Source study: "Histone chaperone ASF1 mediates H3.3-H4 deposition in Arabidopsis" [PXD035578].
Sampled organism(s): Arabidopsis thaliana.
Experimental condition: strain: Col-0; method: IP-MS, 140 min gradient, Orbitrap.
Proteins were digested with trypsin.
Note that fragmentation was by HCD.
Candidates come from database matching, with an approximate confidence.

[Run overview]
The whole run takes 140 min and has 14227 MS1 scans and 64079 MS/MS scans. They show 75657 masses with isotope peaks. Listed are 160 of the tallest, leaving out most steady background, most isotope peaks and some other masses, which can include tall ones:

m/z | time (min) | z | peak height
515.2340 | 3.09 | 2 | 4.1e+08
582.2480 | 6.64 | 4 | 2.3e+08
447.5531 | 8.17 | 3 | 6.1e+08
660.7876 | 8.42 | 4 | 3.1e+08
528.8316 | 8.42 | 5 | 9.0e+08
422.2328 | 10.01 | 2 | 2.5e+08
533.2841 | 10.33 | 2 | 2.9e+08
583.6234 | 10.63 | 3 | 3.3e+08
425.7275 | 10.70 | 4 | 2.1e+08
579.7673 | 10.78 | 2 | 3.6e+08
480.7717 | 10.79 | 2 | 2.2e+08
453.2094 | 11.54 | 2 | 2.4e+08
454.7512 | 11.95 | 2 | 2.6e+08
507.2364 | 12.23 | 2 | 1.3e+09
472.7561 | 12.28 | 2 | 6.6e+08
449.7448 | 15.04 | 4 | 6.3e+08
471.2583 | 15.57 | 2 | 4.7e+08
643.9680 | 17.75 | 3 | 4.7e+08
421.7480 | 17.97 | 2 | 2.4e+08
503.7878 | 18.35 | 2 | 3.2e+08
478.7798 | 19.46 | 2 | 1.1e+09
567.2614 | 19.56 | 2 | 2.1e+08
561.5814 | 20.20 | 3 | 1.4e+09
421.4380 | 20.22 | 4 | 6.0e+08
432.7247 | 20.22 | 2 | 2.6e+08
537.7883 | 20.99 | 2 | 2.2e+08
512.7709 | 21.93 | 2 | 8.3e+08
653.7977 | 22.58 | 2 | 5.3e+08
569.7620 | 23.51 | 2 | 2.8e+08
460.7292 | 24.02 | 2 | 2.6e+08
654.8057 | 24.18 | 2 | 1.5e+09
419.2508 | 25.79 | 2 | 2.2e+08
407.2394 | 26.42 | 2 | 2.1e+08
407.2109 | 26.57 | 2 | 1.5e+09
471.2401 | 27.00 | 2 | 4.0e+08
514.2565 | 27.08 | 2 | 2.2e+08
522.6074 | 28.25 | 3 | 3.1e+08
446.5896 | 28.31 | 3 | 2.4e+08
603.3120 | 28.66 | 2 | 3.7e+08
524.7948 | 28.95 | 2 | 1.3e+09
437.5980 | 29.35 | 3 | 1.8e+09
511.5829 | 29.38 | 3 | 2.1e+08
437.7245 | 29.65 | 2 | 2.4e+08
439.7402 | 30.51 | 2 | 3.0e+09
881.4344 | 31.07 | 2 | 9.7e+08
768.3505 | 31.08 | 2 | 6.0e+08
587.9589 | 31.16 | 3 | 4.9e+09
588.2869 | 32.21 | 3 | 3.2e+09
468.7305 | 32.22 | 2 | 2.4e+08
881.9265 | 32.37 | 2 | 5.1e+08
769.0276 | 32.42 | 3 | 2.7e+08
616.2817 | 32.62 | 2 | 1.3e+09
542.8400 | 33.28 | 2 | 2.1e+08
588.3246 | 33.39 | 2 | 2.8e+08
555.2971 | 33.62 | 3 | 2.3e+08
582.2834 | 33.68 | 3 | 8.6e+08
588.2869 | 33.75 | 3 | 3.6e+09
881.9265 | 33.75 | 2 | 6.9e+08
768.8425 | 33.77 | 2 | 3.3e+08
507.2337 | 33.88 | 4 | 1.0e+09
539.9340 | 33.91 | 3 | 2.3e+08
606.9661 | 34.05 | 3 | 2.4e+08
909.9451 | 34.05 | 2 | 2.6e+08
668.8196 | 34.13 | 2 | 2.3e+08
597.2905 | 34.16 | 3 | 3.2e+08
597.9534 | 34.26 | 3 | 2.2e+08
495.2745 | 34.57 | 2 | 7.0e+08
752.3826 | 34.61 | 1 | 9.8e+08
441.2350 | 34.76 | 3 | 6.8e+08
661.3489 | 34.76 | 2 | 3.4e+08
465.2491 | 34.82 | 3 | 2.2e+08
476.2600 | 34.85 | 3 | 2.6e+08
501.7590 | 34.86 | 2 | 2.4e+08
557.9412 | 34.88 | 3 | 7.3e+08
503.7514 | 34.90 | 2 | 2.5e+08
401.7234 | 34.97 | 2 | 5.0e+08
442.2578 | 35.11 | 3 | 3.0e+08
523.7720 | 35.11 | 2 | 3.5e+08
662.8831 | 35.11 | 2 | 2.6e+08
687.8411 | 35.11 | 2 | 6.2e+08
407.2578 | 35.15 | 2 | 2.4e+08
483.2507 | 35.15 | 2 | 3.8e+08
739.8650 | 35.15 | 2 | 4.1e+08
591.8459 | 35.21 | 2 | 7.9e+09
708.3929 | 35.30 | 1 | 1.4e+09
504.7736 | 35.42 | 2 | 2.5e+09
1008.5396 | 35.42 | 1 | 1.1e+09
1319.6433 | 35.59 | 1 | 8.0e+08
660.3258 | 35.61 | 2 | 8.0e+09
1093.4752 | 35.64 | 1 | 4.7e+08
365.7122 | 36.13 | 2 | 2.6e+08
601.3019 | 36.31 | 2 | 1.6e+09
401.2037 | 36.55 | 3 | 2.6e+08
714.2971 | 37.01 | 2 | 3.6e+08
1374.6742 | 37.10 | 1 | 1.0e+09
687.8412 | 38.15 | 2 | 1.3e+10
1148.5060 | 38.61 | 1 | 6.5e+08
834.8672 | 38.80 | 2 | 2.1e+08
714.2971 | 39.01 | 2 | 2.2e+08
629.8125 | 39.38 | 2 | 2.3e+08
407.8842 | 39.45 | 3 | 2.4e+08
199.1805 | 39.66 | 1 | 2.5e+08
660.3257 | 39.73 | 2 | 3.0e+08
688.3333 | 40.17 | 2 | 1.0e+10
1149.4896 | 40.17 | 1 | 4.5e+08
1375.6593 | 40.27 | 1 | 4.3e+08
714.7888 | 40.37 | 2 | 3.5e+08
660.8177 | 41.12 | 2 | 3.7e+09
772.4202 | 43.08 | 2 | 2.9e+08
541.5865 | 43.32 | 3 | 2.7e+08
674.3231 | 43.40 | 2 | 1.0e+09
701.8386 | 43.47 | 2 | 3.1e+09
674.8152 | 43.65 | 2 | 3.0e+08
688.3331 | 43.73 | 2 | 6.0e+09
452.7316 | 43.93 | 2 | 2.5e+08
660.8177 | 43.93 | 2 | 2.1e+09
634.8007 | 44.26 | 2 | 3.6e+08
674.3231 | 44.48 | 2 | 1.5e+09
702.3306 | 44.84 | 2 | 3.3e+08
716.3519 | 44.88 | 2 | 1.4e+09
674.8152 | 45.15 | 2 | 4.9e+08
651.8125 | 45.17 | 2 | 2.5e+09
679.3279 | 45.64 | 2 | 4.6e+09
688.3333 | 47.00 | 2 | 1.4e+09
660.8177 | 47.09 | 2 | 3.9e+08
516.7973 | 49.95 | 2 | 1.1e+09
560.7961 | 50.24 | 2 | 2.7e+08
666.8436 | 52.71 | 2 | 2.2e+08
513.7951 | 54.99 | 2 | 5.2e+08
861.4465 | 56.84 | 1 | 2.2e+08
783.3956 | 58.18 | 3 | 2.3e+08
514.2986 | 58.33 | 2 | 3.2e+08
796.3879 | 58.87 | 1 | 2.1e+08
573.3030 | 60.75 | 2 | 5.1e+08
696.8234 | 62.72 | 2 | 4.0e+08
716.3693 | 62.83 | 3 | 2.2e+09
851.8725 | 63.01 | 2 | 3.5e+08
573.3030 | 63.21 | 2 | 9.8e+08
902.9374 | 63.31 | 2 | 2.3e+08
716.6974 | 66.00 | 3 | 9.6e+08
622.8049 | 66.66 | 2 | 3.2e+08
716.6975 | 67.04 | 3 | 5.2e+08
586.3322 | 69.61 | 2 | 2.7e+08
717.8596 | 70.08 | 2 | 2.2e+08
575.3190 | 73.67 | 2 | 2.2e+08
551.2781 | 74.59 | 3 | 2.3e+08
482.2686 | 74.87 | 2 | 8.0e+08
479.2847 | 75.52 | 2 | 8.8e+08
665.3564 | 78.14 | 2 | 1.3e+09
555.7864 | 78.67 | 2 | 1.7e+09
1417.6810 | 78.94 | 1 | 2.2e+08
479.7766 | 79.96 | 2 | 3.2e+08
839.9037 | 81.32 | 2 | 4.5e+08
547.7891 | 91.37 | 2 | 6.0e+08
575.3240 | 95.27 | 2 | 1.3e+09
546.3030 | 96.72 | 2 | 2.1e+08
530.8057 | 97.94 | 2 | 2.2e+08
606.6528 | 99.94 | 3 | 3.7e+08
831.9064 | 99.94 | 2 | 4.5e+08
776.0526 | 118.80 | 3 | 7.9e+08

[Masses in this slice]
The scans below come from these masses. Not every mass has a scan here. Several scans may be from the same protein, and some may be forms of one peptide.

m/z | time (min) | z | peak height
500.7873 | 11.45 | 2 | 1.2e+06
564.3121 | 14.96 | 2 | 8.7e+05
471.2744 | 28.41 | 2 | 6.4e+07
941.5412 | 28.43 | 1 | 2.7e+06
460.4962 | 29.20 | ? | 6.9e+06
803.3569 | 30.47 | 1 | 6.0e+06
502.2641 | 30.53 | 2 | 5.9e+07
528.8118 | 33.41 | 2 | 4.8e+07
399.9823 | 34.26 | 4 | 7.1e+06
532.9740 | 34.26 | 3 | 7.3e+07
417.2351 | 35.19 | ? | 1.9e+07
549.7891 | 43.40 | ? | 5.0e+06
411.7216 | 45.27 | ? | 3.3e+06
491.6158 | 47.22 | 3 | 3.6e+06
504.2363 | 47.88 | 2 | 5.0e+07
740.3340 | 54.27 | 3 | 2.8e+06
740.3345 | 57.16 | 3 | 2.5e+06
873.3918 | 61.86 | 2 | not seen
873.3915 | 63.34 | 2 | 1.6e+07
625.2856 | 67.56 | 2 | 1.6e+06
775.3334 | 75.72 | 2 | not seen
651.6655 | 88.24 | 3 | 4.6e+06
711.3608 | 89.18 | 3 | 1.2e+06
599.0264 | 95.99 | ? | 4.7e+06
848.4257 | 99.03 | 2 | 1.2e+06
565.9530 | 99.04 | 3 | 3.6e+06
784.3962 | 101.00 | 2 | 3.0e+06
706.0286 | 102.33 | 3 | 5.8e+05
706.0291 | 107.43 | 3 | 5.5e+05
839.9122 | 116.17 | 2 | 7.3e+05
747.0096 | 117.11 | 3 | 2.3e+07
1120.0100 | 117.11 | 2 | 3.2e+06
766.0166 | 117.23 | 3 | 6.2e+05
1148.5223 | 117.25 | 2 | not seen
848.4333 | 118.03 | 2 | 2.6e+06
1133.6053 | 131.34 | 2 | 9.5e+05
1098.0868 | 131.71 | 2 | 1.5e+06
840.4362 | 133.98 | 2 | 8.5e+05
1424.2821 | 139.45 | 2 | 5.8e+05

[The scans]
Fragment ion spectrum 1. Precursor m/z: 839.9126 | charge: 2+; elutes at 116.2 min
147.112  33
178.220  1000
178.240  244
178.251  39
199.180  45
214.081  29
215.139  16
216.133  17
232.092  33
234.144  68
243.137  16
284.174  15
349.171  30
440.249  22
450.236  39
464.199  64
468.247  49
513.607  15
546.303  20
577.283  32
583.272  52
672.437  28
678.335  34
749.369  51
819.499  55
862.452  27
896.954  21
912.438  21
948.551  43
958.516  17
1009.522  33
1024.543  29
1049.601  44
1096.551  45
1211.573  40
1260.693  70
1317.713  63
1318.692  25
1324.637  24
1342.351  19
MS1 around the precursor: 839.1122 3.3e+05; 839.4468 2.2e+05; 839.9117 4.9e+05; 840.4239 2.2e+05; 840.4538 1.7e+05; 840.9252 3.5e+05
Candidate peptides:
- (pyro)-QDKLDSFLATIDDSK 99%
From: Ribosome biogenesis protein BOP1 homolog (BOP1, F4IH25)
Peak annotations: 147.112 (y1); 216.133 (y2-H2O); 234.144 (y2); 349.171 (y3); 440.249 (a4); 450.236 (b4-H2O); 464.199 (y4); 468.247 (b4); 577.283 (y5); 583.272 (b5); 678.335 (y6); 749.369 (y7); 862.452 (y8); 912.438 (b8-H2O); 1009.522 (y9); 1096.551 (y10); 1211.573 (y11)

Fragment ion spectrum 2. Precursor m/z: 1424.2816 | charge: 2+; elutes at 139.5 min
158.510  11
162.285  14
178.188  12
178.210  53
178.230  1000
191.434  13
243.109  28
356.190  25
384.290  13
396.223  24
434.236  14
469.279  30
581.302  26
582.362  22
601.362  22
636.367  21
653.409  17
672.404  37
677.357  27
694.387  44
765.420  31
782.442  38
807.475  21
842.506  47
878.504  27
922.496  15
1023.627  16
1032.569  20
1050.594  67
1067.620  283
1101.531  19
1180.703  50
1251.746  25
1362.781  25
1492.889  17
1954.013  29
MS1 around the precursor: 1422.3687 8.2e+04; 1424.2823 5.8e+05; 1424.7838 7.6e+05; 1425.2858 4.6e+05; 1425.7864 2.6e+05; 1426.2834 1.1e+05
Candidate peptides:
- LLNQLAEIGNSSDLQALPQGLANLLNK 90%
From: Acetyl-CoA carboxylase 1 (ACC1, Q38970) (or a close relative)
Peak annotations: 396.223 (LPQG internal); 469.279 (b4); 581.302 (PQGLAN internal); 582.362 (b5); 601.362 (y5); 636.367 (b6-NH3); 672.404 (y6); 765.420 (b7-NH3); 782.442 (b7); 842.506 (y8); 878.504 (b8-NH3); 1050.594 (y10-NH3); 1067.620 (y10); 1180.703 (y11); 1251.746 (y12); 1362.781 (y13-NH3); 1492.889 (y14)

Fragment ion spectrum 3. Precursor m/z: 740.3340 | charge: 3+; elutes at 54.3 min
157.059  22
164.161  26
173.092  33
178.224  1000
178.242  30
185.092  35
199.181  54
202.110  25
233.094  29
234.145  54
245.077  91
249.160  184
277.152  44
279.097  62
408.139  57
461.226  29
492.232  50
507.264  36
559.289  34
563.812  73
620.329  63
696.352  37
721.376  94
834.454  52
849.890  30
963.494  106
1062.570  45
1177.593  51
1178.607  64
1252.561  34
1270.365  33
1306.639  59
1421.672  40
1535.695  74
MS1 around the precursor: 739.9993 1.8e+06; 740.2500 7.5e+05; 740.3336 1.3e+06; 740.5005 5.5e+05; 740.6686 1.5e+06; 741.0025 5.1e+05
Candidate peptides:
- IYDEYNDEDVELTKEESK 99%
From: Ribosome biogenesis protein BOP1 homolog (BOP1, F4IH25)
Peak annotations: 173.092 (y3-H2O 2+); 234.145 (y2); 249.160 (a2); 277.152 (b2); 408.139 (YDE internal); 492.232 (y4); 620.329 (y5); 721.376 (y6); 834.454 (y7); 849.890 (y14 2+); 963.494 (y8); 1062.570 (y9); 1177.593 (y10); 1306.639 (y11); 1421.672 (y12); 1535.695 (y13)

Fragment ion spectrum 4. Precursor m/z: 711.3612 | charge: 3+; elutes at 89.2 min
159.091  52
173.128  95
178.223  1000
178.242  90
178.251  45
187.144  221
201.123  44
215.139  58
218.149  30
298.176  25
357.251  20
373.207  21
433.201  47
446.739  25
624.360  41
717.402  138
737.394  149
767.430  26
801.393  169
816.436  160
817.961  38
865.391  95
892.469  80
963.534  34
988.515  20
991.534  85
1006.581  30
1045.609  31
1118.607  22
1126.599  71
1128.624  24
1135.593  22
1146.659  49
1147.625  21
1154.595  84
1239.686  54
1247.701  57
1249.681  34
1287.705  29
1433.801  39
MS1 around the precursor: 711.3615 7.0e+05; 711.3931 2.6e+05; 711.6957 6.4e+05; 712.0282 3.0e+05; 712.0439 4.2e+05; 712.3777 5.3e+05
Candidate peptides:
- TYRQPVFVYIPM(ox)M(ox)GELR 90%
From: Acetyl-CoA carboxylase 1 (ACC1, Q38970) (or a close relative)
Peak annotations: 373.207 (b6 2+); 433.201 (y7 2+); 446.739 (b7 2+); 801.393 (y7-CH4SO); 865.391 (y7); 892.469 (b7); 991.534 (b8); 1126.599 (a9); 1154.595 (b9); 1249.681 (b10-H2O)

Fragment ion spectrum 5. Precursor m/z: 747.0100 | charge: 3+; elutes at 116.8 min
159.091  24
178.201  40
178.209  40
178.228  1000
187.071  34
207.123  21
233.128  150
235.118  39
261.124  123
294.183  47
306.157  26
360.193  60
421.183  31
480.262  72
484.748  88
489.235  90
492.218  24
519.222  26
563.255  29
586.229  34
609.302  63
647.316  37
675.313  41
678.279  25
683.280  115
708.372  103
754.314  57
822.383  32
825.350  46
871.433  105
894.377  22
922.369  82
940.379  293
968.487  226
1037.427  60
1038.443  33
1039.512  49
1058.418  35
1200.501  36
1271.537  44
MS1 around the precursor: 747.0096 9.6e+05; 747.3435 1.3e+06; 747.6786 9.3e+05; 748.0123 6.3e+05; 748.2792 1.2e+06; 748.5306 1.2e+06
Candidate peptides:
- GEAPHADFDPYAPYVEWFK 99%
From: Ribosome biogenesis protein BOP1 homolog (BOP1, F4IH25)
Peak annotations: 159.091 (imm(W)); 187.071 (b2); 207.123 (PH-CO internal); 233.128 (PY-CO internal); 235.118 (PH internal); 261.124 (PY internal); 294.183 (y2); 306.157 (APH internal); 360.193 (PYV internal); 421.183 (PHAD internal); 480.262 (y3); 484.748 (y7 2+); 489.235 (PYVE internal); 492.218 (b5); 519.222 (b10 2+); 563.255 (b6); 609.302 (y4); 675.313 (PYVEW internal); 678.279 (b7); 683.280 (PHADFD internal); 708.372 (y5); 822.383 (PYVEWF internal); 825.350 (b8); 871.433 (y6); 922.369 (b9-H2O); 940.379 (b9); 968.487 (y7); 1037.427 (b10); 1039.512 (y8); 1200.501 (b11); 1271.537 (b12)

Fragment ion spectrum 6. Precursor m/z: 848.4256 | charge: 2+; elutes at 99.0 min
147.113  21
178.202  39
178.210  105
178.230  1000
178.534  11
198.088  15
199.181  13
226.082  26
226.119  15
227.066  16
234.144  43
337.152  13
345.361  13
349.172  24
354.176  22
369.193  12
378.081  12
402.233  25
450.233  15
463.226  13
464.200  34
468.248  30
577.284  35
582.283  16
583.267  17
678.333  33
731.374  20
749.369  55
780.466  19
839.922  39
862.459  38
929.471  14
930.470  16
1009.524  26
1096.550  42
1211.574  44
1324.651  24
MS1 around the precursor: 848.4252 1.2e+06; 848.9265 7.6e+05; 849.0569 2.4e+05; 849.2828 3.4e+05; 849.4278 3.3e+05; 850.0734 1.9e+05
Compared with scan 1, the neutral mass is about 17.03 Da heavier. Shared peaks include that scan's y4, y5, y6, y7, y8, y9, y10 and y11.
Candidate peptides:
- QDKLDSFLATIDDSK 99%
From: Ribosome biogenesis protein BOP1 homolog (BOP1, F4IH25)
Peak annotations: 147.113 (y1); 226.082 (b2-H2O); 227.066 (b2-NH3); 234.144 (y2); 349.172 (y3); 354.176 (b3-H2O); 464.200 (y4); 468.248 (b4-NH3); 577.284 (y5); 582.283 (b5-H2O); 583.267 (b5-NH3); 678.333 (y6); 749.369 (y7); 839.922 (prec-NH3 2+); 862.459 (y8); 929.471 (b8-H2O); 930.470 (b8-NH3); 1009.524 (y9); 1096.550 (y10); 1211.574 (y11); 1324.651 (y12)

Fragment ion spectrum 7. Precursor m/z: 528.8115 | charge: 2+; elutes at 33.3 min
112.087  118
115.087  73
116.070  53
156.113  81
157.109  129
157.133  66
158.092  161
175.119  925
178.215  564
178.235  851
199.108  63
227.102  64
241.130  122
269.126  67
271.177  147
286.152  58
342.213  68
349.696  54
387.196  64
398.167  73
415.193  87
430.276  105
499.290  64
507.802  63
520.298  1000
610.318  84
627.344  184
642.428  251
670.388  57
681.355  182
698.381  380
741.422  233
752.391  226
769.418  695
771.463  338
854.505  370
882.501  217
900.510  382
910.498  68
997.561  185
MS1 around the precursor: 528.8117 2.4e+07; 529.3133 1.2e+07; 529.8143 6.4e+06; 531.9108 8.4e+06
Candidate peptides:
- REELVAAIR 99%
From: Acetyl-CoA carboxylase 1 (ACC1, Q38970)
Peak annotations: 112.087 (imm(R-NH3)); 157.109 (y1-H2O); 158.092 (y1-NH3); 175.119 (y1); 269.126 (b2-NH3); 271.177 (y2-NH3); 286.152 (b2); 342.213 (y3-NH3); 349.696 (b6 2+); 387.196 (a3); 398.167 (b3-NH3); 415.193 (b3); 430.276 (y4); 520.298 (prec-NH3 2+); 610.318 (b5-NH3); 627.344 (b5); 642.428 (y6); 670.388 (a6); 681.355 (b6-NH3); 698.381 (b6); 741.422 (a7); 752.391 (b7-NH3); 769.418 (b7); 771.463 (y7); 854.505 (a8); 882.501 (b8); 900.510 (y8)

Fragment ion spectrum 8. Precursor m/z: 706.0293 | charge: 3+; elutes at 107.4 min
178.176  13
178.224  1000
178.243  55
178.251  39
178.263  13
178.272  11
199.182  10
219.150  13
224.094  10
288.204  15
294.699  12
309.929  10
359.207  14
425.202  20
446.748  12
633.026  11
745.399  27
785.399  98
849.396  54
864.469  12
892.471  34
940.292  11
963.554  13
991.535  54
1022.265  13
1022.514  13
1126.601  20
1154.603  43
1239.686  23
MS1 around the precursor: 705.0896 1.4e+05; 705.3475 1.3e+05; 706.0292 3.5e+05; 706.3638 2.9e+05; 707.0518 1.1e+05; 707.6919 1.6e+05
Relative to scan 4, this peptide measures about 16.00 Da lighter. The peaks in common include that scan's b7, b8 and b9. Moved by the same mass, divided by the ion's charge: scan 4's y7 to 849.396, y7 2+ to 425.202.
Candidate peptides:
- TYRQPVFVYIPM(ox)MGELR 50%
- TYRQPVFVYIPMM(ox)GELR 35%
The site of the modification is ambiguous.
From: Acetyl-CoA carboxylase 1 (ACC1, Q38970) (or a close relative)
Peak annotations under the best match: 288.204 (y2); 425.202 (y7 2+); 745.399 (b6); 785.399 (y7-CH4SO); 849.396 (y7); 864.469 (a7); 892.471 (b7); 991.535 (b8); 1126.601 (a9); 1154.603 (b9)

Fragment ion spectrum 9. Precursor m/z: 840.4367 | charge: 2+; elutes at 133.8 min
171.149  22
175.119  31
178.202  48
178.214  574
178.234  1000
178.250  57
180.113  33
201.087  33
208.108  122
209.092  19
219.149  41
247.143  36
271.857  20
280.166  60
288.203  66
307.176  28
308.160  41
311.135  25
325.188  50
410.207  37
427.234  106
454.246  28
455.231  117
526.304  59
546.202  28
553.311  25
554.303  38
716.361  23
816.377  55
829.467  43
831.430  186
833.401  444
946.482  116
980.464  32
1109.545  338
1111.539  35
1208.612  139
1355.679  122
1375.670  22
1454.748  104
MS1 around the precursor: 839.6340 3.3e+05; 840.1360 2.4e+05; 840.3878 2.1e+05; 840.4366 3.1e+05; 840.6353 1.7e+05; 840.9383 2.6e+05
Candidate peptides:
- QPVFVYIPMMGELR 99%
From: Acetyl-CoA carboxylase 1 (ACC1, Q38970) (or a close relative)
Peak annotations: 175.119 (y1); 208.108 (b2-H2O); 209.092 (b2-NH3); 219.149 (VF-CO internal); 247.143 (VF internal); 288.203 (y2); 307.176 (b3-H2O); 308.160 (b3-NH3); 325.188 (b3); 410.207 (FVY internal); 454.246 (b4-H2O); 455.231 (b4-NH3); 546.202 (PMMGE internal); 553.311 (b5-H2O); 816.377 (y7-NH3); 831.430 (prec-H2O 2+); 833.401 (y7); 946.482 (y8); 1109.545 (y9); 1208.612 (y10); 1355.679 (y11); 1454.748 (y12)

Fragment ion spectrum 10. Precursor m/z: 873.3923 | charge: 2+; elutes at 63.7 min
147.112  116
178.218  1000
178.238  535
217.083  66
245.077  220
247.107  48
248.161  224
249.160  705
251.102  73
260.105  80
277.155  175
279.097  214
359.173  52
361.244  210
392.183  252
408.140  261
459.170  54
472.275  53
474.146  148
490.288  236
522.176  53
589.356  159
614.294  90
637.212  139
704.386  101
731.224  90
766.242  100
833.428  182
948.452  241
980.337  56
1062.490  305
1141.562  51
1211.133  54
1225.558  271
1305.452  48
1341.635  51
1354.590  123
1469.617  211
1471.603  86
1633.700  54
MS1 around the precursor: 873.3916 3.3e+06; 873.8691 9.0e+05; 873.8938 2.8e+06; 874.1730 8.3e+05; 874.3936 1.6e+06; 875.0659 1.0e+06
Compared with scan 3, the neutral mass is about 473.21 Da lighter. The peaks in common include that scan's b2. Moved by the same mass: scan 3's y6 to 248.161 (y2 here), y7 to 361.244 (y3 here), y8 to 490.288 (y4 here), y9 to 589.356 (y5 here), y10 to 704.386 (y6 here).
Candidate peptides:
- IYDEYNDEDVELTK 99%
From: Ribosome biogenesis protein BOP1 homolog (BOP1, F4IH25)
Peak annotations: 147.112 (y1); 217.083 (DE-CO internal); 245.077 (DE internal); 248.161 (y2); 249.160 (a2); 251.102 (YD-CO internal); 277.155 (b2); 279.097 (YD internal); 361.244 (y3); 392.183 (b3); 408.140 (YDE internal); 459.170 (DEDV internal); 472.275 (y4-H2O); 474.146 (NDED internal); 490.288 (y4); 589.356 (y5); 704.386 (y6); 833.428 (y7); 948.452 (y8); 1062.490 (y9); 1225.558 (y10); 1354.590 (y11); 1469.617 (y12)

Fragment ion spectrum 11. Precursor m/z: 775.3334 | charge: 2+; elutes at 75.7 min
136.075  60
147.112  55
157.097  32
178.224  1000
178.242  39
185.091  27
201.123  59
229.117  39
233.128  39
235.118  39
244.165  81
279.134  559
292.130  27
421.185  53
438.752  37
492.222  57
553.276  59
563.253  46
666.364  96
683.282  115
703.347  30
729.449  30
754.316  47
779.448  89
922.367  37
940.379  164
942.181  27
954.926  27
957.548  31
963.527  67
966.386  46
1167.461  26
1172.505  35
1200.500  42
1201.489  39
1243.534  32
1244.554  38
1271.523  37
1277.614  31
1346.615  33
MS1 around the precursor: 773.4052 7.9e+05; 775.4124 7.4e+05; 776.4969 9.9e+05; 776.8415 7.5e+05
Relative to scan 5, this peptide measures about 689.36 Da lighter. Shared peaks include scan 5's b5, b6, b9, b11 and b12. Shifted by that mass: that scan's y7 to 279.134 (y2 here).
Candidate peptides:
- GEAPHADFDPYAPY 85%
From: Ribosome biogenesis protein BOP1 homolog (BOP1, F4IH25)
Peak annotations: 136.075 (imm(Y)); 279.134 (y2); 421.185 (PHAD internal); 492.222 (b5); 563.253 (b6); 683.282 (PHADFD internal); 922.367 (b9-H2O); 940.379 (b9); 1172.505 (a11); 1200.500 (b11); 1243.534 (a12); 1271.523 (b12)

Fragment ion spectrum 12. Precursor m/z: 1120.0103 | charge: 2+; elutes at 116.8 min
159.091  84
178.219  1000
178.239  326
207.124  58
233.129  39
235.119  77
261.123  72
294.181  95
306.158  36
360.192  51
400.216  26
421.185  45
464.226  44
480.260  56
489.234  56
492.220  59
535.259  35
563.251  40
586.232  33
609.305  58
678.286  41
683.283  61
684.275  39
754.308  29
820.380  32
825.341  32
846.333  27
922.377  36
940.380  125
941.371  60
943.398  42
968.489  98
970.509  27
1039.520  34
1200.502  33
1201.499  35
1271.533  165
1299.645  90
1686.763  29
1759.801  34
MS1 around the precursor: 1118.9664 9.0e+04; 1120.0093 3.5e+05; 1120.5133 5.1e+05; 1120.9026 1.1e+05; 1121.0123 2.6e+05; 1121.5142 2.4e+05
Same neutral mass as scan 5, in a different charge state and at about the same time. Shared peaks include scan 5's b9, b11, b12, y2, y3, y4, y7 and y8.
Candidate peptides:
- GEAPHADFDPYAPYVEWFK 99%
From: Ribosome biogenesis protein BOP1 homolog (BOP1, F4IH25)
Peak annotations: 159.091 (imm(W)); 294.181 (y2); 306.158 (APH internal); 360.192 (PYV internal); 421.185 (PHAD internal); 464.226 (a5); 480.260 (y3); 489.234 (PYVE internal); 492.220 (b5); 535.259 (a6); 563.251 (b6); 609.305 (y4); 678.286 (b7); 683.283 (PHADFD internal); 825.341 (b8); 922.377 (b9-H2O); 940.380 (b9); 968.489 (y7); 1039.520 (y8); 1200.502 (b11); 1201.499 (b11 13C); 1271.533 (b12); 1299.645 (y10)

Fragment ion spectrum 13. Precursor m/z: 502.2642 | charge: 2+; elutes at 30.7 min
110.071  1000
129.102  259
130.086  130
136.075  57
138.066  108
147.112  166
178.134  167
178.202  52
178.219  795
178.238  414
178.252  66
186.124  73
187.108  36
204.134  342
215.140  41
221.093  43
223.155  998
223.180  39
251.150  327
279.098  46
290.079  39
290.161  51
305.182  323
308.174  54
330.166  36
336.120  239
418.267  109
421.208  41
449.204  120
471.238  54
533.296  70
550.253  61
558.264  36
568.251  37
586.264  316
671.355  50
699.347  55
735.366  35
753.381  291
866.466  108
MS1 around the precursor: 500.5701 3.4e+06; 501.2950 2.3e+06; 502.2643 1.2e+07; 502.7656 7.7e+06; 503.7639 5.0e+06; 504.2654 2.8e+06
Candidate peptides:
- HIGYDLTGK 99%
From: Ribosome biogenesis protein BOP1 homolog (BOP1, F4IH25)
Peak annotations: 110.071 (imm(H)); 129.102 (y1-H2O); 130.086 (y1-NH3); 136.075 (imm(Y)); 147.112 (y1); 186.124 (y2-H2O); 187.108 (y2-NH3); 204.134 (y2); 215.140 (LT internal); 221.093 (GY internal); 223.155 (a2); 251.150 (b2); 279.098 (YD internal); 290.161 (b3-H2O); 305.182 (y3); 308.174 (b3); 330.166 (DLT internal); 336.120 (GYD internal); 418.267 (y4); 449.204 (IGYD internal); 471.238 (b4); 533.296 (y5); 558.264 (a5); 568.251 (b5-H2O); 586.264 (b5); 671.355 (a6); 699.347 (b6); 735.366 (y7-H2O); 753.381 (y7); 866.466 (y8)

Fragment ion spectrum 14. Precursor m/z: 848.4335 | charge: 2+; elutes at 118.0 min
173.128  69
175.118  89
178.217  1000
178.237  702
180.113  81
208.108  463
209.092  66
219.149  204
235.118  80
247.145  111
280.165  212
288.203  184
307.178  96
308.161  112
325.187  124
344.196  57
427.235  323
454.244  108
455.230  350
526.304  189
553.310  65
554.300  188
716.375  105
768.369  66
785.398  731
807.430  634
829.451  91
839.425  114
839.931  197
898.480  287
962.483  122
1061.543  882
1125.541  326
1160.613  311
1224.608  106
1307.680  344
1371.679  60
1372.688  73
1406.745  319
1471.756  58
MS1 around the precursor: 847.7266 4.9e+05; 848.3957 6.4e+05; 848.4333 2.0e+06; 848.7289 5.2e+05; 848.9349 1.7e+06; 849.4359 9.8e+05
Relative to scan 9, this peptide measures about 15.99 Da heavier. Recurring here: that scan's b3, y1 and y2. Moved by the same mass: that scan's y8 to 962.483, y9 to 1125.541, y10 to 1224.608, y11 to 1371.679.
Candidate peptides:
- QPVFVYIPMM(ox)GELR 50%
- QPVFVYIPM(ox)MGELR 35%
The site of the modification is ambiguous.
From: Acetyl-CoA carboxylase 1 (ACC1, Q38970) (or a close relative)
Peak annotations under the best match: 175.118 (y1); 208.108 (b2-H2O); 209.092 (b2-NH3); 288.203 (y2); 307.178 (b3-H2O); 308.161 (b3-NH3); 325.187 (b3); 344.196 (PVF internal); 454.244 (b4-H2O); 455.230 (b4-NH3); 553.310 (b5-H2O); 554.300 (b5-NH3); 716.375 (b6-H2O); 785.398 (y7-CH4SO); 839.425 (prec-H2O 2+); 839.931 (prec-H2O 2+ 13C); 898.480 (y8-CH4SO); 962.483 (y8); 1061.543 (y9-CH4SO); 1125.541 (y9); 1160.613 (y10-CH4SO); 1224.608 (y10); 1307.680 (y11-CH4SO); 1371.679 (y11); 1372.688 (y11 13C); 1406.745 (y12-CH4SO)

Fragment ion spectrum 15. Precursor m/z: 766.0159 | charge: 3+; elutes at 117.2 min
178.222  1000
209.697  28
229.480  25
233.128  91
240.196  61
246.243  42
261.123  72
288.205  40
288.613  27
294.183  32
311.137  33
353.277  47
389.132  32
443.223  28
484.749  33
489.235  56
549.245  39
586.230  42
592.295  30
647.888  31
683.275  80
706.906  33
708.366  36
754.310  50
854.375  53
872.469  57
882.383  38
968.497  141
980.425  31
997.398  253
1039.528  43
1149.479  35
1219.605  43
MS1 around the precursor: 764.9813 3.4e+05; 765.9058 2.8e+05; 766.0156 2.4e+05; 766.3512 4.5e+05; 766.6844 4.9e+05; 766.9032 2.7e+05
Candidate peptides:
- (cam)-GEAPHADFDPYAPYVEWFK 25%
- GEAPH(cam)ADFDPYAPYVEWFK 10%
The site of the modification is ambiguous.
From: Ribosome biogenesis protein BOP1 homolog (BOP1, F4IH25), if the peptide is right
Peak annotations under the best match: 294.183 (y2); 484.749 (y7 2+); 489.235 (PYVE internal); 549.245 (b5); 708.366 (y5); 882.383 (b8); 968.497 (y7); 997.398 (b9); 1039.528 (y8)

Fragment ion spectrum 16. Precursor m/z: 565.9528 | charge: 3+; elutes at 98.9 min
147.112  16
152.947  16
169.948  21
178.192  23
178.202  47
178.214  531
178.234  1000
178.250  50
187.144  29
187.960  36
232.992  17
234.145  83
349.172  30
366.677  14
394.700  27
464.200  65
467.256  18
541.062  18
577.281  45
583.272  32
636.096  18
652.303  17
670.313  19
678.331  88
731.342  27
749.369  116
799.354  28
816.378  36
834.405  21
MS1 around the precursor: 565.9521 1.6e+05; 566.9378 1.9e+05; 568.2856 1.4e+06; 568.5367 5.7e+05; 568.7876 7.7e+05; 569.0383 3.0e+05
Same neutral mass as scan 6, in a different charge state and at about the same time. The peaks in common include scan 6's y1, y2, y3, y4, y5, y6 and y7.
Candidate peptides:
- QDKLDSFLATIDDSK 99%
From: Ribosome biogenesis protein BOP1 homolog (BOP1, F4IH25)
Peak annotations: 147.112 (y1); 234.145 (y2); 349.172 (y3); 366.677 (y7-NH3 2+); 464.200 (y4); 467.256 (b4-H2O); 577.281 (y5); 583.272 (b5-NH3); 678.331 (y6); 749.369 (y7); 834.405 (b7)

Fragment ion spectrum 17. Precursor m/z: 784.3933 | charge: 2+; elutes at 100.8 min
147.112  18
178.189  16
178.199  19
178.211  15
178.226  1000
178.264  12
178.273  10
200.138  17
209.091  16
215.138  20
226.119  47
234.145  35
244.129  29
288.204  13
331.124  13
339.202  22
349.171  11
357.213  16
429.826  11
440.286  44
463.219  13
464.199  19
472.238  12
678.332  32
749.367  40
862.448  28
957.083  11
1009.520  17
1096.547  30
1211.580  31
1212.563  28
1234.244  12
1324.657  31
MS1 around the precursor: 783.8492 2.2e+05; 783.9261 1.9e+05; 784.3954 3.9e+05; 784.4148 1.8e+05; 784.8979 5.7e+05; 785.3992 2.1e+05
Compared with scan 16, this peptide measures about 128.06 Da lighter. The peaks in common include that scan's y1, y2, y3, y4, y6 and y7.
Candidate peptides:
- DKLDSFLATIDDSK 99%
From: Ribosome biogenesis protein BOP1 homolog (BOP1, F4IH25)
Peak annotations: 147.112 (y1); 226.119 (b2-H2O); 234.145 (y2); 244.129 (b2); 339.202 (b3-H2O); 349.171 (y3); 357.213 (b3); 463.219 (LDSF internal); 464.199 (y4); 472.238 (b4); 678.332 (y6); 749.367 (y7); 862.448 (y8); 1009.520 (y9); 1096.547 (y10); 1211.580 (y11); 1324.657 (y12)

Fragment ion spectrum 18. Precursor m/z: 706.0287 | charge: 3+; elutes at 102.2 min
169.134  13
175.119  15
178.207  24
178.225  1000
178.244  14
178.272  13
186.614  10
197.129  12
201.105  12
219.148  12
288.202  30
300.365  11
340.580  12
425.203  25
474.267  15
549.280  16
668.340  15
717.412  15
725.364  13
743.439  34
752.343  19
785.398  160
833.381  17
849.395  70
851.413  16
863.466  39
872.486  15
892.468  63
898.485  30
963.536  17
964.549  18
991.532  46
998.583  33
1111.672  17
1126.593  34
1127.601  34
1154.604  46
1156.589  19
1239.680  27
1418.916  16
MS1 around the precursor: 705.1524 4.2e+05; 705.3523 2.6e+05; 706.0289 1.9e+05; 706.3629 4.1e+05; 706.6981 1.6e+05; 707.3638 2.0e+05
Relative to scan 4, the neutral mass is about 16.00 Da lighter. Shared peaks include that scan's b7, b8 and b9. Moved by the same mass, divided by the ion's charge: scan 4's y7 to 849.395, y7 2+ to 425.203.
Candidate peptides:
- TYRQPVFVYIPM(ox)MGELR 55%
- TYRQPVFVYIPMM(ox)GELR 45%
The site of the modification is ambiguous.
From: Acetyl-CoA carboxylase 1 (ACC1, Q38970) (or a close relative)
Peak annotations under the best match: 175.119 (y1); 288.202 (y2); 425.203 (y7 2+); 474.267 (y4); 549.280 (b4); 752.343 (y6); 785.398 (y7-CH4SO); 849.395 (y7); 892.468 (b7); 898.485 (y8-CH4SO); 963.536 (a8); 991.532 (b8); 1154.604 (b9)

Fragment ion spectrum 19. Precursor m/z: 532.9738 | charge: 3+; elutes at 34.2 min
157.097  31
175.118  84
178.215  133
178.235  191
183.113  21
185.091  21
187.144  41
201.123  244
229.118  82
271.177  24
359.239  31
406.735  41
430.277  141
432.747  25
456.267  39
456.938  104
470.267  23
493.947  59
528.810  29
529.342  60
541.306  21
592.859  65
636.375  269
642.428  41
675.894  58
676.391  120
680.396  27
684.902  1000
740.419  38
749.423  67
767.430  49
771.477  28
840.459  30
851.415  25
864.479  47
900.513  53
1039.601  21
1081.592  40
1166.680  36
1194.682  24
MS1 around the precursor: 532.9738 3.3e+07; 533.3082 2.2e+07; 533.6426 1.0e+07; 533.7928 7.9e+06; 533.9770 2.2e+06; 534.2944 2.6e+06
Relative to scan 7, this peptide measures about 540.29 Da heavier. The peaks in common include scan 7's y1, y4, y6, y7 and y8.
Candidate peptides:
- VEPSKREELVAAIR 99%
From: Acetyl-CoA carboxylase 1 (ACC1, Q38970)
Peak annotations: 157.097 (PS-CO internal); 175.118 (y1); 185.091 (PS internal); 201.123 (a2); 229.118 (b2); 271.177 (y2-NH3); 359.239 (y3); 430.277 (y4); 456.938 (y12 3+); 528.810 (y9 2+); 529.342 (y5); 592.859 (y10 2+); 636.375 (y11 2+); 642.428 (y6); 675.894 (y12-H2O 2+); 676.391 (y12-NH3 2+); 684.902 (y12 2+); 740.419 (y13-H2O 2+); 749.423 (y13 2+); 771.477 (y7); 900.513 (y8)

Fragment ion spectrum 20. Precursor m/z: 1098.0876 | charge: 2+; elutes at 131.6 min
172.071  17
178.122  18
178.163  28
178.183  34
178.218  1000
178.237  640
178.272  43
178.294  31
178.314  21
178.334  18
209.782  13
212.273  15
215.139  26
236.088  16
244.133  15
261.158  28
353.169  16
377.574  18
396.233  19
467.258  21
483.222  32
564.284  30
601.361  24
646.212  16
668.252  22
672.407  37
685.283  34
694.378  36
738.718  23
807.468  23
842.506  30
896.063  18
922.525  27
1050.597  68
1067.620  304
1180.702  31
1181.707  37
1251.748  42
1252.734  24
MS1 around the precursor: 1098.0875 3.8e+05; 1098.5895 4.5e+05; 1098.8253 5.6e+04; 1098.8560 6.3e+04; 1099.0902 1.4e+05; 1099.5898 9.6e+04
Compared with scan 2, the neutral mass is about 652.39 Da lighter. Shared peaks include scan 2's y5, y6, y8, y10, y11 and y12.
Candidate peptides:
- EIGNSSDLQALPQGLANLLNK 90%
From: Acetyl-CoA carboxylase 1 (ACC1, Q38970) (or a close relative)
Peak annotations: 215.139 (a2); 244.133 (y2-NH3); 261.158 (y2); 467.258 (PQGLA internal); 483.222 (b5-H2O); 601.361 (y5); 672.407 (y6); 685.283 (b7-H2O); 842.506 (y8); 1050.597 (y10-NH3); 1067.620 (y10); 1180.702 (y11); 1181.707 (y11 13C); 1251.748 (y12)

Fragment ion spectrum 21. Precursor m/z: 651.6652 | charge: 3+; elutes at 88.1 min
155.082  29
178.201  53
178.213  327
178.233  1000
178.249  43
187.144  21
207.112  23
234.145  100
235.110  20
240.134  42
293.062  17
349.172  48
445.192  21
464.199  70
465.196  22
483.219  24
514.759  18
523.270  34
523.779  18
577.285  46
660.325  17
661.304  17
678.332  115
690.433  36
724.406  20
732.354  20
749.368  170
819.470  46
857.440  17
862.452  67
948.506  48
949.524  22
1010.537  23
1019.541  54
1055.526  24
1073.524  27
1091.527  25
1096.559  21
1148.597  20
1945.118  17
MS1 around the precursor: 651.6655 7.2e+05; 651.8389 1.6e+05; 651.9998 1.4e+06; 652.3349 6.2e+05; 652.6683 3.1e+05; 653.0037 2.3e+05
Compared with scan 6, this peptide measures about 257.14 Da heavier. The peaks in common include that scan's y2, y3, y4, y5, y6, y7, y8 and y10.
Candidate peptides:
- EKQDKLDSFLATIDDSK 99%
From: Ribosome biogenesis protein BOP1 homolog (BOP1, F4IH25)
Peak annotations: 234.145 (y2); 240.134 (b2-H2O); 349.172 (y3); 445.192 (TIDD internal); 464.199 (y4); 483.219 (b4-H2O); 523.270 (y14 3+); 577.285 (y5); 660.325 (y6-H2O); 661.304 (y6-NH3); 678.332 (y6); 724.406 (b6-H2O); 749.368 (y7); 857.440 (b7); 862.452 (y8); 1073.524 (b9-H2O); 1091.527 (b9); 1096.559 (y10)

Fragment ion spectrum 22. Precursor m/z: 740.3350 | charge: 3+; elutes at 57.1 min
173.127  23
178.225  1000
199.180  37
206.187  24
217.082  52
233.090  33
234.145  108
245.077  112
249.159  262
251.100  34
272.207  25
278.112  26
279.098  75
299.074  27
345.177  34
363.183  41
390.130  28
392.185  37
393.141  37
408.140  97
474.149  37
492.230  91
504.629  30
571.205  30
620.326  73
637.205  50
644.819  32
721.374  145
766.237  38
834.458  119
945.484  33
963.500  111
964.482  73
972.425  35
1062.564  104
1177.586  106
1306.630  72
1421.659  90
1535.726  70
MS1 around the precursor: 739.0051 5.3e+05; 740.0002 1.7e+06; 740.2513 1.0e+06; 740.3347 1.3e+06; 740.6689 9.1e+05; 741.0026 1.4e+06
The same precursor as scan 3, but 3 min later. Shared peaks include that scan's y6, y7, y8, y9, y10, y11, y12 and y13.
Candidate peptides:
- IYDEYNDEDVELTKEESK 99%
From: Ribosome biogenesis protein BOP1 homolog (BOP1, F4IH25)
Peak annotations: 217.082 (ES internal); 234.145 (y2); 245.077 (DE internal); 249.159 (a2); 278.112 (YN internal); 279.098 (YD internal); 345.177 (y3-H2O); 363.183 (y3); 390.130 (YDE-H2O internal); 392.185 (b3); 393.141 (YND internal); 408.140 (YDE internal); 474.149 (NDED internal); 492.230 (y4); 571.205 (YDEY internal); 620.326 (y5); 644.819 (y11-H2O 2+); 721.374 (y6); 834.458 (y7); 945.484 (y8-H2O); 963.500 (y8); 1062.564 (y9); 1177.586 (y10); 1306.630 (y11); 1421.659 (y12); 1535.726 (y13)

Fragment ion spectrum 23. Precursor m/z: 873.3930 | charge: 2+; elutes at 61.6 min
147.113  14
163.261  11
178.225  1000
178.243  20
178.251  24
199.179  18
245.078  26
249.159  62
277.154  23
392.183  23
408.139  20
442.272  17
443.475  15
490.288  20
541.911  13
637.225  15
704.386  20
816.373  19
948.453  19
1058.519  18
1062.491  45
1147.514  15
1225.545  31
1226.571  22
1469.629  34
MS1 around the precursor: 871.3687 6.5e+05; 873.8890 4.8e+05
The same precursor as scan 10, but 2 min earlier. Shared peaks include that scan's b3, y1, y4, y6, y8, y9, y10 and y12.
Candidate peptides:
- IYDEYNDEDVELTK 99%
From: Ribosome biogenesis protein BOP1 homolog (BOP1, F4IH25)
Peak annotations: 147.113 (y1); 249.159 (a2); 277.154 (b2); 392.183 (b3); 490.288 (y4); 704.386 (y6); 948.453 (y8); 1062.491 (y9); 1225.545 (y10); 1469.629 (y12)

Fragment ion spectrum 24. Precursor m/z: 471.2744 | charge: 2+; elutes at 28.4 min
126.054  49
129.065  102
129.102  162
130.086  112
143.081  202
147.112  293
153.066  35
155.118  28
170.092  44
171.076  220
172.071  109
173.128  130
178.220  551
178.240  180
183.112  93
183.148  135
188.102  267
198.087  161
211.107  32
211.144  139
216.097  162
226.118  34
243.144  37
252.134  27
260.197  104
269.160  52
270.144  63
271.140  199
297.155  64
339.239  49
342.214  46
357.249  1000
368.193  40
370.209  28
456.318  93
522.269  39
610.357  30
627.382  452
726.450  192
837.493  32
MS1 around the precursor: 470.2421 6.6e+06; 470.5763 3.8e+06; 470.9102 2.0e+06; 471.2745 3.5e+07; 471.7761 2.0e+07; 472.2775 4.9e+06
Candidate peptides:
- NTVGNVPLK 99%
From: Ribosome biogenesis protein BOP1 homolog (BOP1, F4IH25)
Peak annotations: 129.102 (y1-H2O); 130.086 (y1-NH3); 147.112 (y1); 172.071 (GN internal); 183.148 (PL-CO internal); 188.102 (a2); 198.087 (b2-H2O); 211.144 (PL internal); 216.097 (b2); 260.197 (y2); 271.140 (VGN internal); 297.155 (b3-H2O); 339.239 (y3-H2O); 357.249 (y3); 368.193 (GNVP internal); 370.209 (VGNV internal); 456.318 (y4); 610.357 (y6-NH3); 627.382 (y6); 726.450 (y7)

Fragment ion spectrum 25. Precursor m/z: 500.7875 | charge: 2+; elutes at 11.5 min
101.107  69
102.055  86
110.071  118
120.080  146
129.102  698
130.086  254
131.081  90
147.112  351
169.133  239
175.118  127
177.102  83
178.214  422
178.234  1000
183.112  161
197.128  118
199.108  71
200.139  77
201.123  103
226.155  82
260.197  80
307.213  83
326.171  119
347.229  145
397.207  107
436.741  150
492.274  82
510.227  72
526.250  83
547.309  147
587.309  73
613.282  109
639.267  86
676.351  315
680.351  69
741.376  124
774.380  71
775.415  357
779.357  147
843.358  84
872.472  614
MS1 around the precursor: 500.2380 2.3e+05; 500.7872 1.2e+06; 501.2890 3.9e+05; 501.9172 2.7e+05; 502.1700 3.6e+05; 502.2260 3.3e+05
Candidate peptides:
- KPVEAESLK 99%
From: Ribosome biogenesis protein BOP1 homolog (BOP1, F4IH25)
Peak annotations: 101.107 (a1); 102.055 (imm(E)); 129.102 (y1-H2O); 130.086 (y1-NH3); 147.112 (y1); 226.155 (b2); 260.197 (y2); 307.213 (b3-H2O); 326.171 (PVE internal); 347.229 (y3); 397.207 (PVEA internal); 436.741 (y8 2+); 492.274 (prec-NH3 2+); 526.250 (PVEAE internal); 547.309 (y5); 613.282 (PVEAES internal); 676.351 (y6); 741.376 (b7); 775.415 (y7); 872.472 (y8)

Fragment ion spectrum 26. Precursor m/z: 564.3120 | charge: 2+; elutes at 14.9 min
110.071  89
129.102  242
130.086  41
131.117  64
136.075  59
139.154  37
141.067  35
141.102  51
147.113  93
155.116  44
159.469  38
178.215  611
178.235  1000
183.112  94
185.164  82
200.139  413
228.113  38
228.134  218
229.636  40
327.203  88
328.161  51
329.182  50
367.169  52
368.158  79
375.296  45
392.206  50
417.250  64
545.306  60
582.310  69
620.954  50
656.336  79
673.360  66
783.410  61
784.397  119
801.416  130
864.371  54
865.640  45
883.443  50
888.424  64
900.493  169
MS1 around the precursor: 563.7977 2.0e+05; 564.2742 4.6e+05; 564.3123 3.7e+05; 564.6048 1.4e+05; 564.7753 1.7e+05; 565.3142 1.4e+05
Candidate peptides:
- NLVQQQAQAK 99%
From: hypothetical protein (AT9943_LOCUS7035, A0A7G2E9Y2)
Peak annotations: 129.102 (y1-H2O); 130.086 (y1-NH3); 147.113 (y1); 200.139 (a2); 228.134 (b2); 327.203 (b3); 328.161 (QQA internal); 329.182 (y3-NH3); 417.250 (y4); 545.306 (y5); 656.336 (y6-NH3); 673.360 (y6); 784.397 (y7-NH3); 801.416 (y7); 900.493 (y8)

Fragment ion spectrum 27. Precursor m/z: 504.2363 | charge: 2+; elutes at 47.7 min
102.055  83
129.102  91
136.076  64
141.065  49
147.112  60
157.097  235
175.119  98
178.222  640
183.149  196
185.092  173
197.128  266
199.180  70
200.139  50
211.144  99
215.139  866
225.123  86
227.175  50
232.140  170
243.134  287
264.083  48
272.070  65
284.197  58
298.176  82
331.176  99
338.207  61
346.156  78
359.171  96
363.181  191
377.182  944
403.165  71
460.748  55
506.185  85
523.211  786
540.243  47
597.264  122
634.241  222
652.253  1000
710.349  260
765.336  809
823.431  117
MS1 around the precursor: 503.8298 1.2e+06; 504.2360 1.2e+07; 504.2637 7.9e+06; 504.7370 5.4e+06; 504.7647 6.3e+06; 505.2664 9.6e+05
Candidate peptides:
- ELLEC(cam)MGR 99%
From: Acetyl-CoA carboxylase 1 (ACC1, Q38970) (or a close relative)
Peak annotations: 102.055 (a1); 175.119 (y1); 199.180 (LL-CO internal); 215.139 (a2); 225.123 (b2-H2O); 227.175 (LL internal); 232.140 (y2); 243.134 (b2); 338.207 (b3-H2O); 346.156 (y3-NH3); 363.181 (y3); 403.165 (LEC(cam) internal); 506.185 (y4-NH3); 523.211 (y4); 634.241 (y5-H2O); 652.253 (y5); 765.336 (y6)

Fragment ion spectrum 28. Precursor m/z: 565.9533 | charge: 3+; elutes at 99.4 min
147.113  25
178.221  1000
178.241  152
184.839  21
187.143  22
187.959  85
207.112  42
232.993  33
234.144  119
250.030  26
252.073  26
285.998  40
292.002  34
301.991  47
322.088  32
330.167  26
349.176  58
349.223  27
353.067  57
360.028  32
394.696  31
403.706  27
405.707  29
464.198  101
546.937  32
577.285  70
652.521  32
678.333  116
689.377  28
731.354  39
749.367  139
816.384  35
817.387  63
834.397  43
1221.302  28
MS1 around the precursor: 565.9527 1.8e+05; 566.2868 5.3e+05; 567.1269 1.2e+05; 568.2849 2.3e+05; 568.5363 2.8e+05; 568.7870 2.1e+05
The same neutral mass as scan 6, in a different charge state and at about the same time. The peaks in common include scan 6's y1, y2, y4, y5, y6 and y7.
Candidate peptides:
- QDKLDSFLATIDDSK 99%
From: Ribosome biogenesis protein BOP1 homolog (BOP1, F4IH25)
Peak annotations: 147.113 (y1); 234.144 (y2); 330.167 (TID internal); 464.198 (y4); 577.285 (y5); 678.333 (y6); 731.354 (y7-H2O); 749.367 (y7); 816.384 (b7-H2O); 834.397 (b7)

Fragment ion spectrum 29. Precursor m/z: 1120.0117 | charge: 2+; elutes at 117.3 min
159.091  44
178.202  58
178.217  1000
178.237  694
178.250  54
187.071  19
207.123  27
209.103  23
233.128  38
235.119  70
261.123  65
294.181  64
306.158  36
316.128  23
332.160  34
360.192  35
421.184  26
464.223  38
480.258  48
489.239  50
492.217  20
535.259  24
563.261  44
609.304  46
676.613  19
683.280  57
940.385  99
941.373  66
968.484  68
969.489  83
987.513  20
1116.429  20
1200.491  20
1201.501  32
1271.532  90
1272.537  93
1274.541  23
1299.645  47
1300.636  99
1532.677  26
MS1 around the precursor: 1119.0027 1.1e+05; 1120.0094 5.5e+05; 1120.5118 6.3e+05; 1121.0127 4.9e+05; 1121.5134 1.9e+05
The same neutral mass as scan 5, at another charge. Shared peaks include scan 5's b6, b9, b11, b12, y2, y3, y4 and y7.
Candidate peptides:
- GEAPHADFDPYAPYVEWFK 99%
From: Ribosome biogenesis protein BOP1 homolog (BOP1, F4IH25)
Peak annotations: 159.091 (imm(W)); 187.071 (b2); 294.181 (y2); 464.223 (a5); 480.258 (y3); 492.217 (b5); 535.259 (a6); 563.261 (b6); 609.304 (y4); 940.385 (b9); 968.484 (y7); 969.489 (y7 13C); 1200.491 (b11); 1271.532 (b12); 1272.537 (b12 13C); 1299.645 (y10)

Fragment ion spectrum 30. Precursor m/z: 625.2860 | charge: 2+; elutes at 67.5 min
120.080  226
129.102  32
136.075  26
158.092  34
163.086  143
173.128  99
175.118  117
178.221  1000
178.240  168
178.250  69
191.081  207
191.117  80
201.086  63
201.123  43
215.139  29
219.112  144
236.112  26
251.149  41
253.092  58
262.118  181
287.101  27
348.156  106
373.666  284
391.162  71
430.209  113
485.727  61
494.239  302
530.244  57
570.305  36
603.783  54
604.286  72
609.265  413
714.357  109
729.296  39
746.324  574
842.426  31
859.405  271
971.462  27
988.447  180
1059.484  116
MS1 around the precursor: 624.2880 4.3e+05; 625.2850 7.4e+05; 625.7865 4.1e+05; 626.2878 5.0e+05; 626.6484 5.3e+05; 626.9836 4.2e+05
Candidate peptides:
- (carb)-FAELHDTSMR 90%
From: Acetyl-CoA carboxylase 1 (ACC1, Q38970) (or a close relative)
Peak annotations: 120.080 (imm(F)); 158.092 (y1-NH3); 163.086 (a1); 175.118 (y1); 191.081 (b1); 201.086 (AE internal); 251.149 (LH internal); 253.092 (HD internal); 262.118 (b2); 373.666 (y6 2+); 391.162 (b3); 430.209 (y7 2+); 485.727 (y8-H2O 2+); 494.239 (y4); 530.244 (y9 2+); 609.265 (y5); 729.296 (y6-NH3); 746.324 (y6); 859.405 (y7); 988.447 (y8); 1059.484 (y9)

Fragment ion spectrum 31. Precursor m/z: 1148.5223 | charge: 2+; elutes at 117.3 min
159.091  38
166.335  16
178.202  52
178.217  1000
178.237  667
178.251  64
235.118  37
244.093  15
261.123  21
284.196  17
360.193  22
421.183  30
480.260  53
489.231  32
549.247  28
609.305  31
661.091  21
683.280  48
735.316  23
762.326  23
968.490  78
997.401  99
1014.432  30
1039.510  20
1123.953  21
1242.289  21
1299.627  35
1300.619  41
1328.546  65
Candidate peptides:
- (cam)-GEAPHADFDPYAPYVEWFK 30%
From: Ribosome biogenesis protein BOP1 homolog (BOP1, F4IH25), if the peptide is right
Peak annotations: 159.091 (imm(W)); 244.093 (b2); 480.260 (y3); 549.247 (b5); 609.305 (y4); 735.316 (b7); 968.490 (y7); 997.401 (b9); 1039.510 (y8); 1299.627 (y10); 1300.619 (y10 13C); 1328.546 (b12)

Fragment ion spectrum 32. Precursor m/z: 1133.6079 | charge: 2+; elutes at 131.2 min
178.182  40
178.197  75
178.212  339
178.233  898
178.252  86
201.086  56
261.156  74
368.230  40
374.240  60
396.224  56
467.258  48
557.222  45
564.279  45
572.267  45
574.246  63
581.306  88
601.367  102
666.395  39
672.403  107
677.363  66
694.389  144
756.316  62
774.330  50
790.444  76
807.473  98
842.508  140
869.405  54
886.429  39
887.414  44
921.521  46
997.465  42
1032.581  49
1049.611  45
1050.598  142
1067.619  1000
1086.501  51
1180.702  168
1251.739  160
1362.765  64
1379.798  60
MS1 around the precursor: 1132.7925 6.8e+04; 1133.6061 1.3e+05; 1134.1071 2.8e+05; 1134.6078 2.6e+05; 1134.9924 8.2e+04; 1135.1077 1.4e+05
Against scan 20, the neutral mass is about 71.04 Da heavier. Recurring here: scan 20's y2, y5, y6, y8, y10, y11 and y12.
Candidate peptides:
- AEIGNSSDLQALPQGLANLLNK 99%
From: Acetyl-CoA carboxylase 1 (ACC1, Q38970) (or a close relative)
Peak annotations: 201.086 (b2); 261.156 (y2); 374.240 (y3); 396.224 (LPQG internal); 467.258 (PQGLA internal); 572.267 (b6); 581.306 (PQGLAN internal); 601.367 (y5); 672.403 (y6); 756.316 (b8-H2O); 774.330 (b8); 842.508 (y8); 869.405 (b9-H2O); 887.414 (b9); 997.465 (b10-H2O); 1050.598 (y10-NH3); 1067.619 (y10); 1086.501 (b11); 1180.702 (y11); 1251.739 (y12); 1362.765 (y13-NH3); 1379.798 (y13)

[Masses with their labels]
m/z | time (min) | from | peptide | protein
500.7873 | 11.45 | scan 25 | KPVEAESLK | BOP1
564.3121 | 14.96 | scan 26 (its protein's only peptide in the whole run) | NLVQQQAQAK | hypothetical protein (A0A7G2E9Y2) (rests on one peptide)
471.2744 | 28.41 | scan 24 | NTVGNVPLK | BOP1
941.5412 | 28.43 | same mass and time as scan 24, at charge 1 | NTVGNVPLK | BOP1
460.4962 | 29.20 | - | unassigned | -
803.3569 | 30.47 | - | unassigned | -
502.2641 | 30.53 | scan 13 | HIGYDLTGK | BOP1
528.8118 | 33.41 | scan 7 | REELVAAIR | ACC1
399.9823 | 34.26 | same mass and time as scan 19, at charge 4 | VEPSKREELVAAIR | ACC1
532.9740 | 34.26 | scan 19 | VEPSKREELVAAIR | ACC1
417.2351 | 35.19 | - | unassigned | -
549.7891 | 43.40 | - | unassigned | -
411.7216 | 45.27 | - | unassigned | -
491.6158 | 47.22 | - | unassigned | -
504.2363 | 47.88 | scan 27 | ELLEC(cam)MGR | ACC1 (or a close relative)
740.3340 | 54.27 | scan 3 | IYDEYNDEDVELTKEESK | BOP1
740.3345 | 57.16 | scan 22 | IYDEYNDEDVELTKEESK | BOP1
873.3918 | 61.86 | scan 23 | IYDEYNDEDVELTK | BOP1
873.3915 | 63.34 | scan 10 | IYDEYNDEDVELTK | BOP1
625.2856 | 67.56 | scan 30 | (carb)-FAELHDTSMR | ACC1 (or a close relative)
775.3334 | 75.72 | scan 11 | GEAPHADFDPYAPY | BOP1
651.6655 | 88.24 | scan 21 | EKQDKLDSFLATIDDSK | BOP1
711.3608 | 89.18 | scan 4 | TYRQPVFVYIPM(ox)M(ox)GELR | ACC1 (or a close relative)
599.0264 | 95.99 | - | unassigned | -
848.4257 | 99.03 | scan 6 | QDKLDSFLATIDDSK | BOP1
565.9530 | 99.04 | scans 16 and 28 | QDKLDSFLATIDDSK | BOP1
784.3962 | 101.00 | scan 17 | DKLDSFLATIDDSK | BOP1
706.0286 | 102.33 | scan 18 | TYRQPVFVYIPM(ox)MGELR (site uncertain) | ACC1 (or a close relative)
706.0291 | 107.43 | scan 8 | TYRQPVFVYIPM(ox)MGELR (site uncertain) | ACC1 (or a close relative)
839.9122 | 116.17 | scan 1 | (pyro)-QDKLDSFLATIDDSK | BOP1
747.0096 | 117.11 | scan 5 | GEAPHADFDPYAPYVEWFK | BOP1
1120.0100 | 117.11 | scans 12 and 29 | GEAPHADFDPYAPYVEWFK | BOP1
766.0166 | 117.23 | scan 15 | (cam)-GEAPHADFDPYAPYVEWFK (only a guess) | BOP1, if the peptide is right
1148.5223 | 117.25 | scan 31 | (cam)-GEAPHADFDPYAPYVEWFK (only a guess) | BOP1, if the peptide is right
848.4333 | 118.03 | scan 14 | QPVFVYIPMM(ox)GELR (site uncertain) | ACC1 (or a close relative)
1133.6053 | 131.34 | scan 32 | AEIGNSSDLQALPQGLANLLNK | ACC1 (or a close relative)
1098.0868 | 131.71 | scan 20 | EIGNSSDLQALPQGLANLLNK | ACC1 (or a close relative)
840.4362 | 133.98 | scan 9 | QPVFVYIPMMGELR | ACC1 (or a close relative)
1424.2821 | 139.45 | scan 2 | LLNQLAEIGNSSDLQALPQGLANLLNK | ACC1 (or a close relative)

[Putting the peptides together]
- Scans 1, 3, 5, 6, 10, 11, 12, 13, 16, 17, 21, 22, 23, 24, 25, 28 and 29: 10 peptides of Ribosome biogenesis protein BOP1 homolog (BOP1, F4IH25). These scans cover residues 30-38, 147-155, 162-170, 176-192, 197-214 and 222-240 of its 753 residues. Scans 15 and 31 may belong here too.
- Scans 2, 4, 7, 8, 9, 14, 18, 19, 20, 27, 30 and 32: 9 peptides of Acetyl-CoA carboxylase 1 (ACC1, Q38970). These scans cover residues 1987-2003, 2046-2053, 2102-2111 and 2210-2250 of its 2254 residues. 7 of the peptides could also come from a close relative.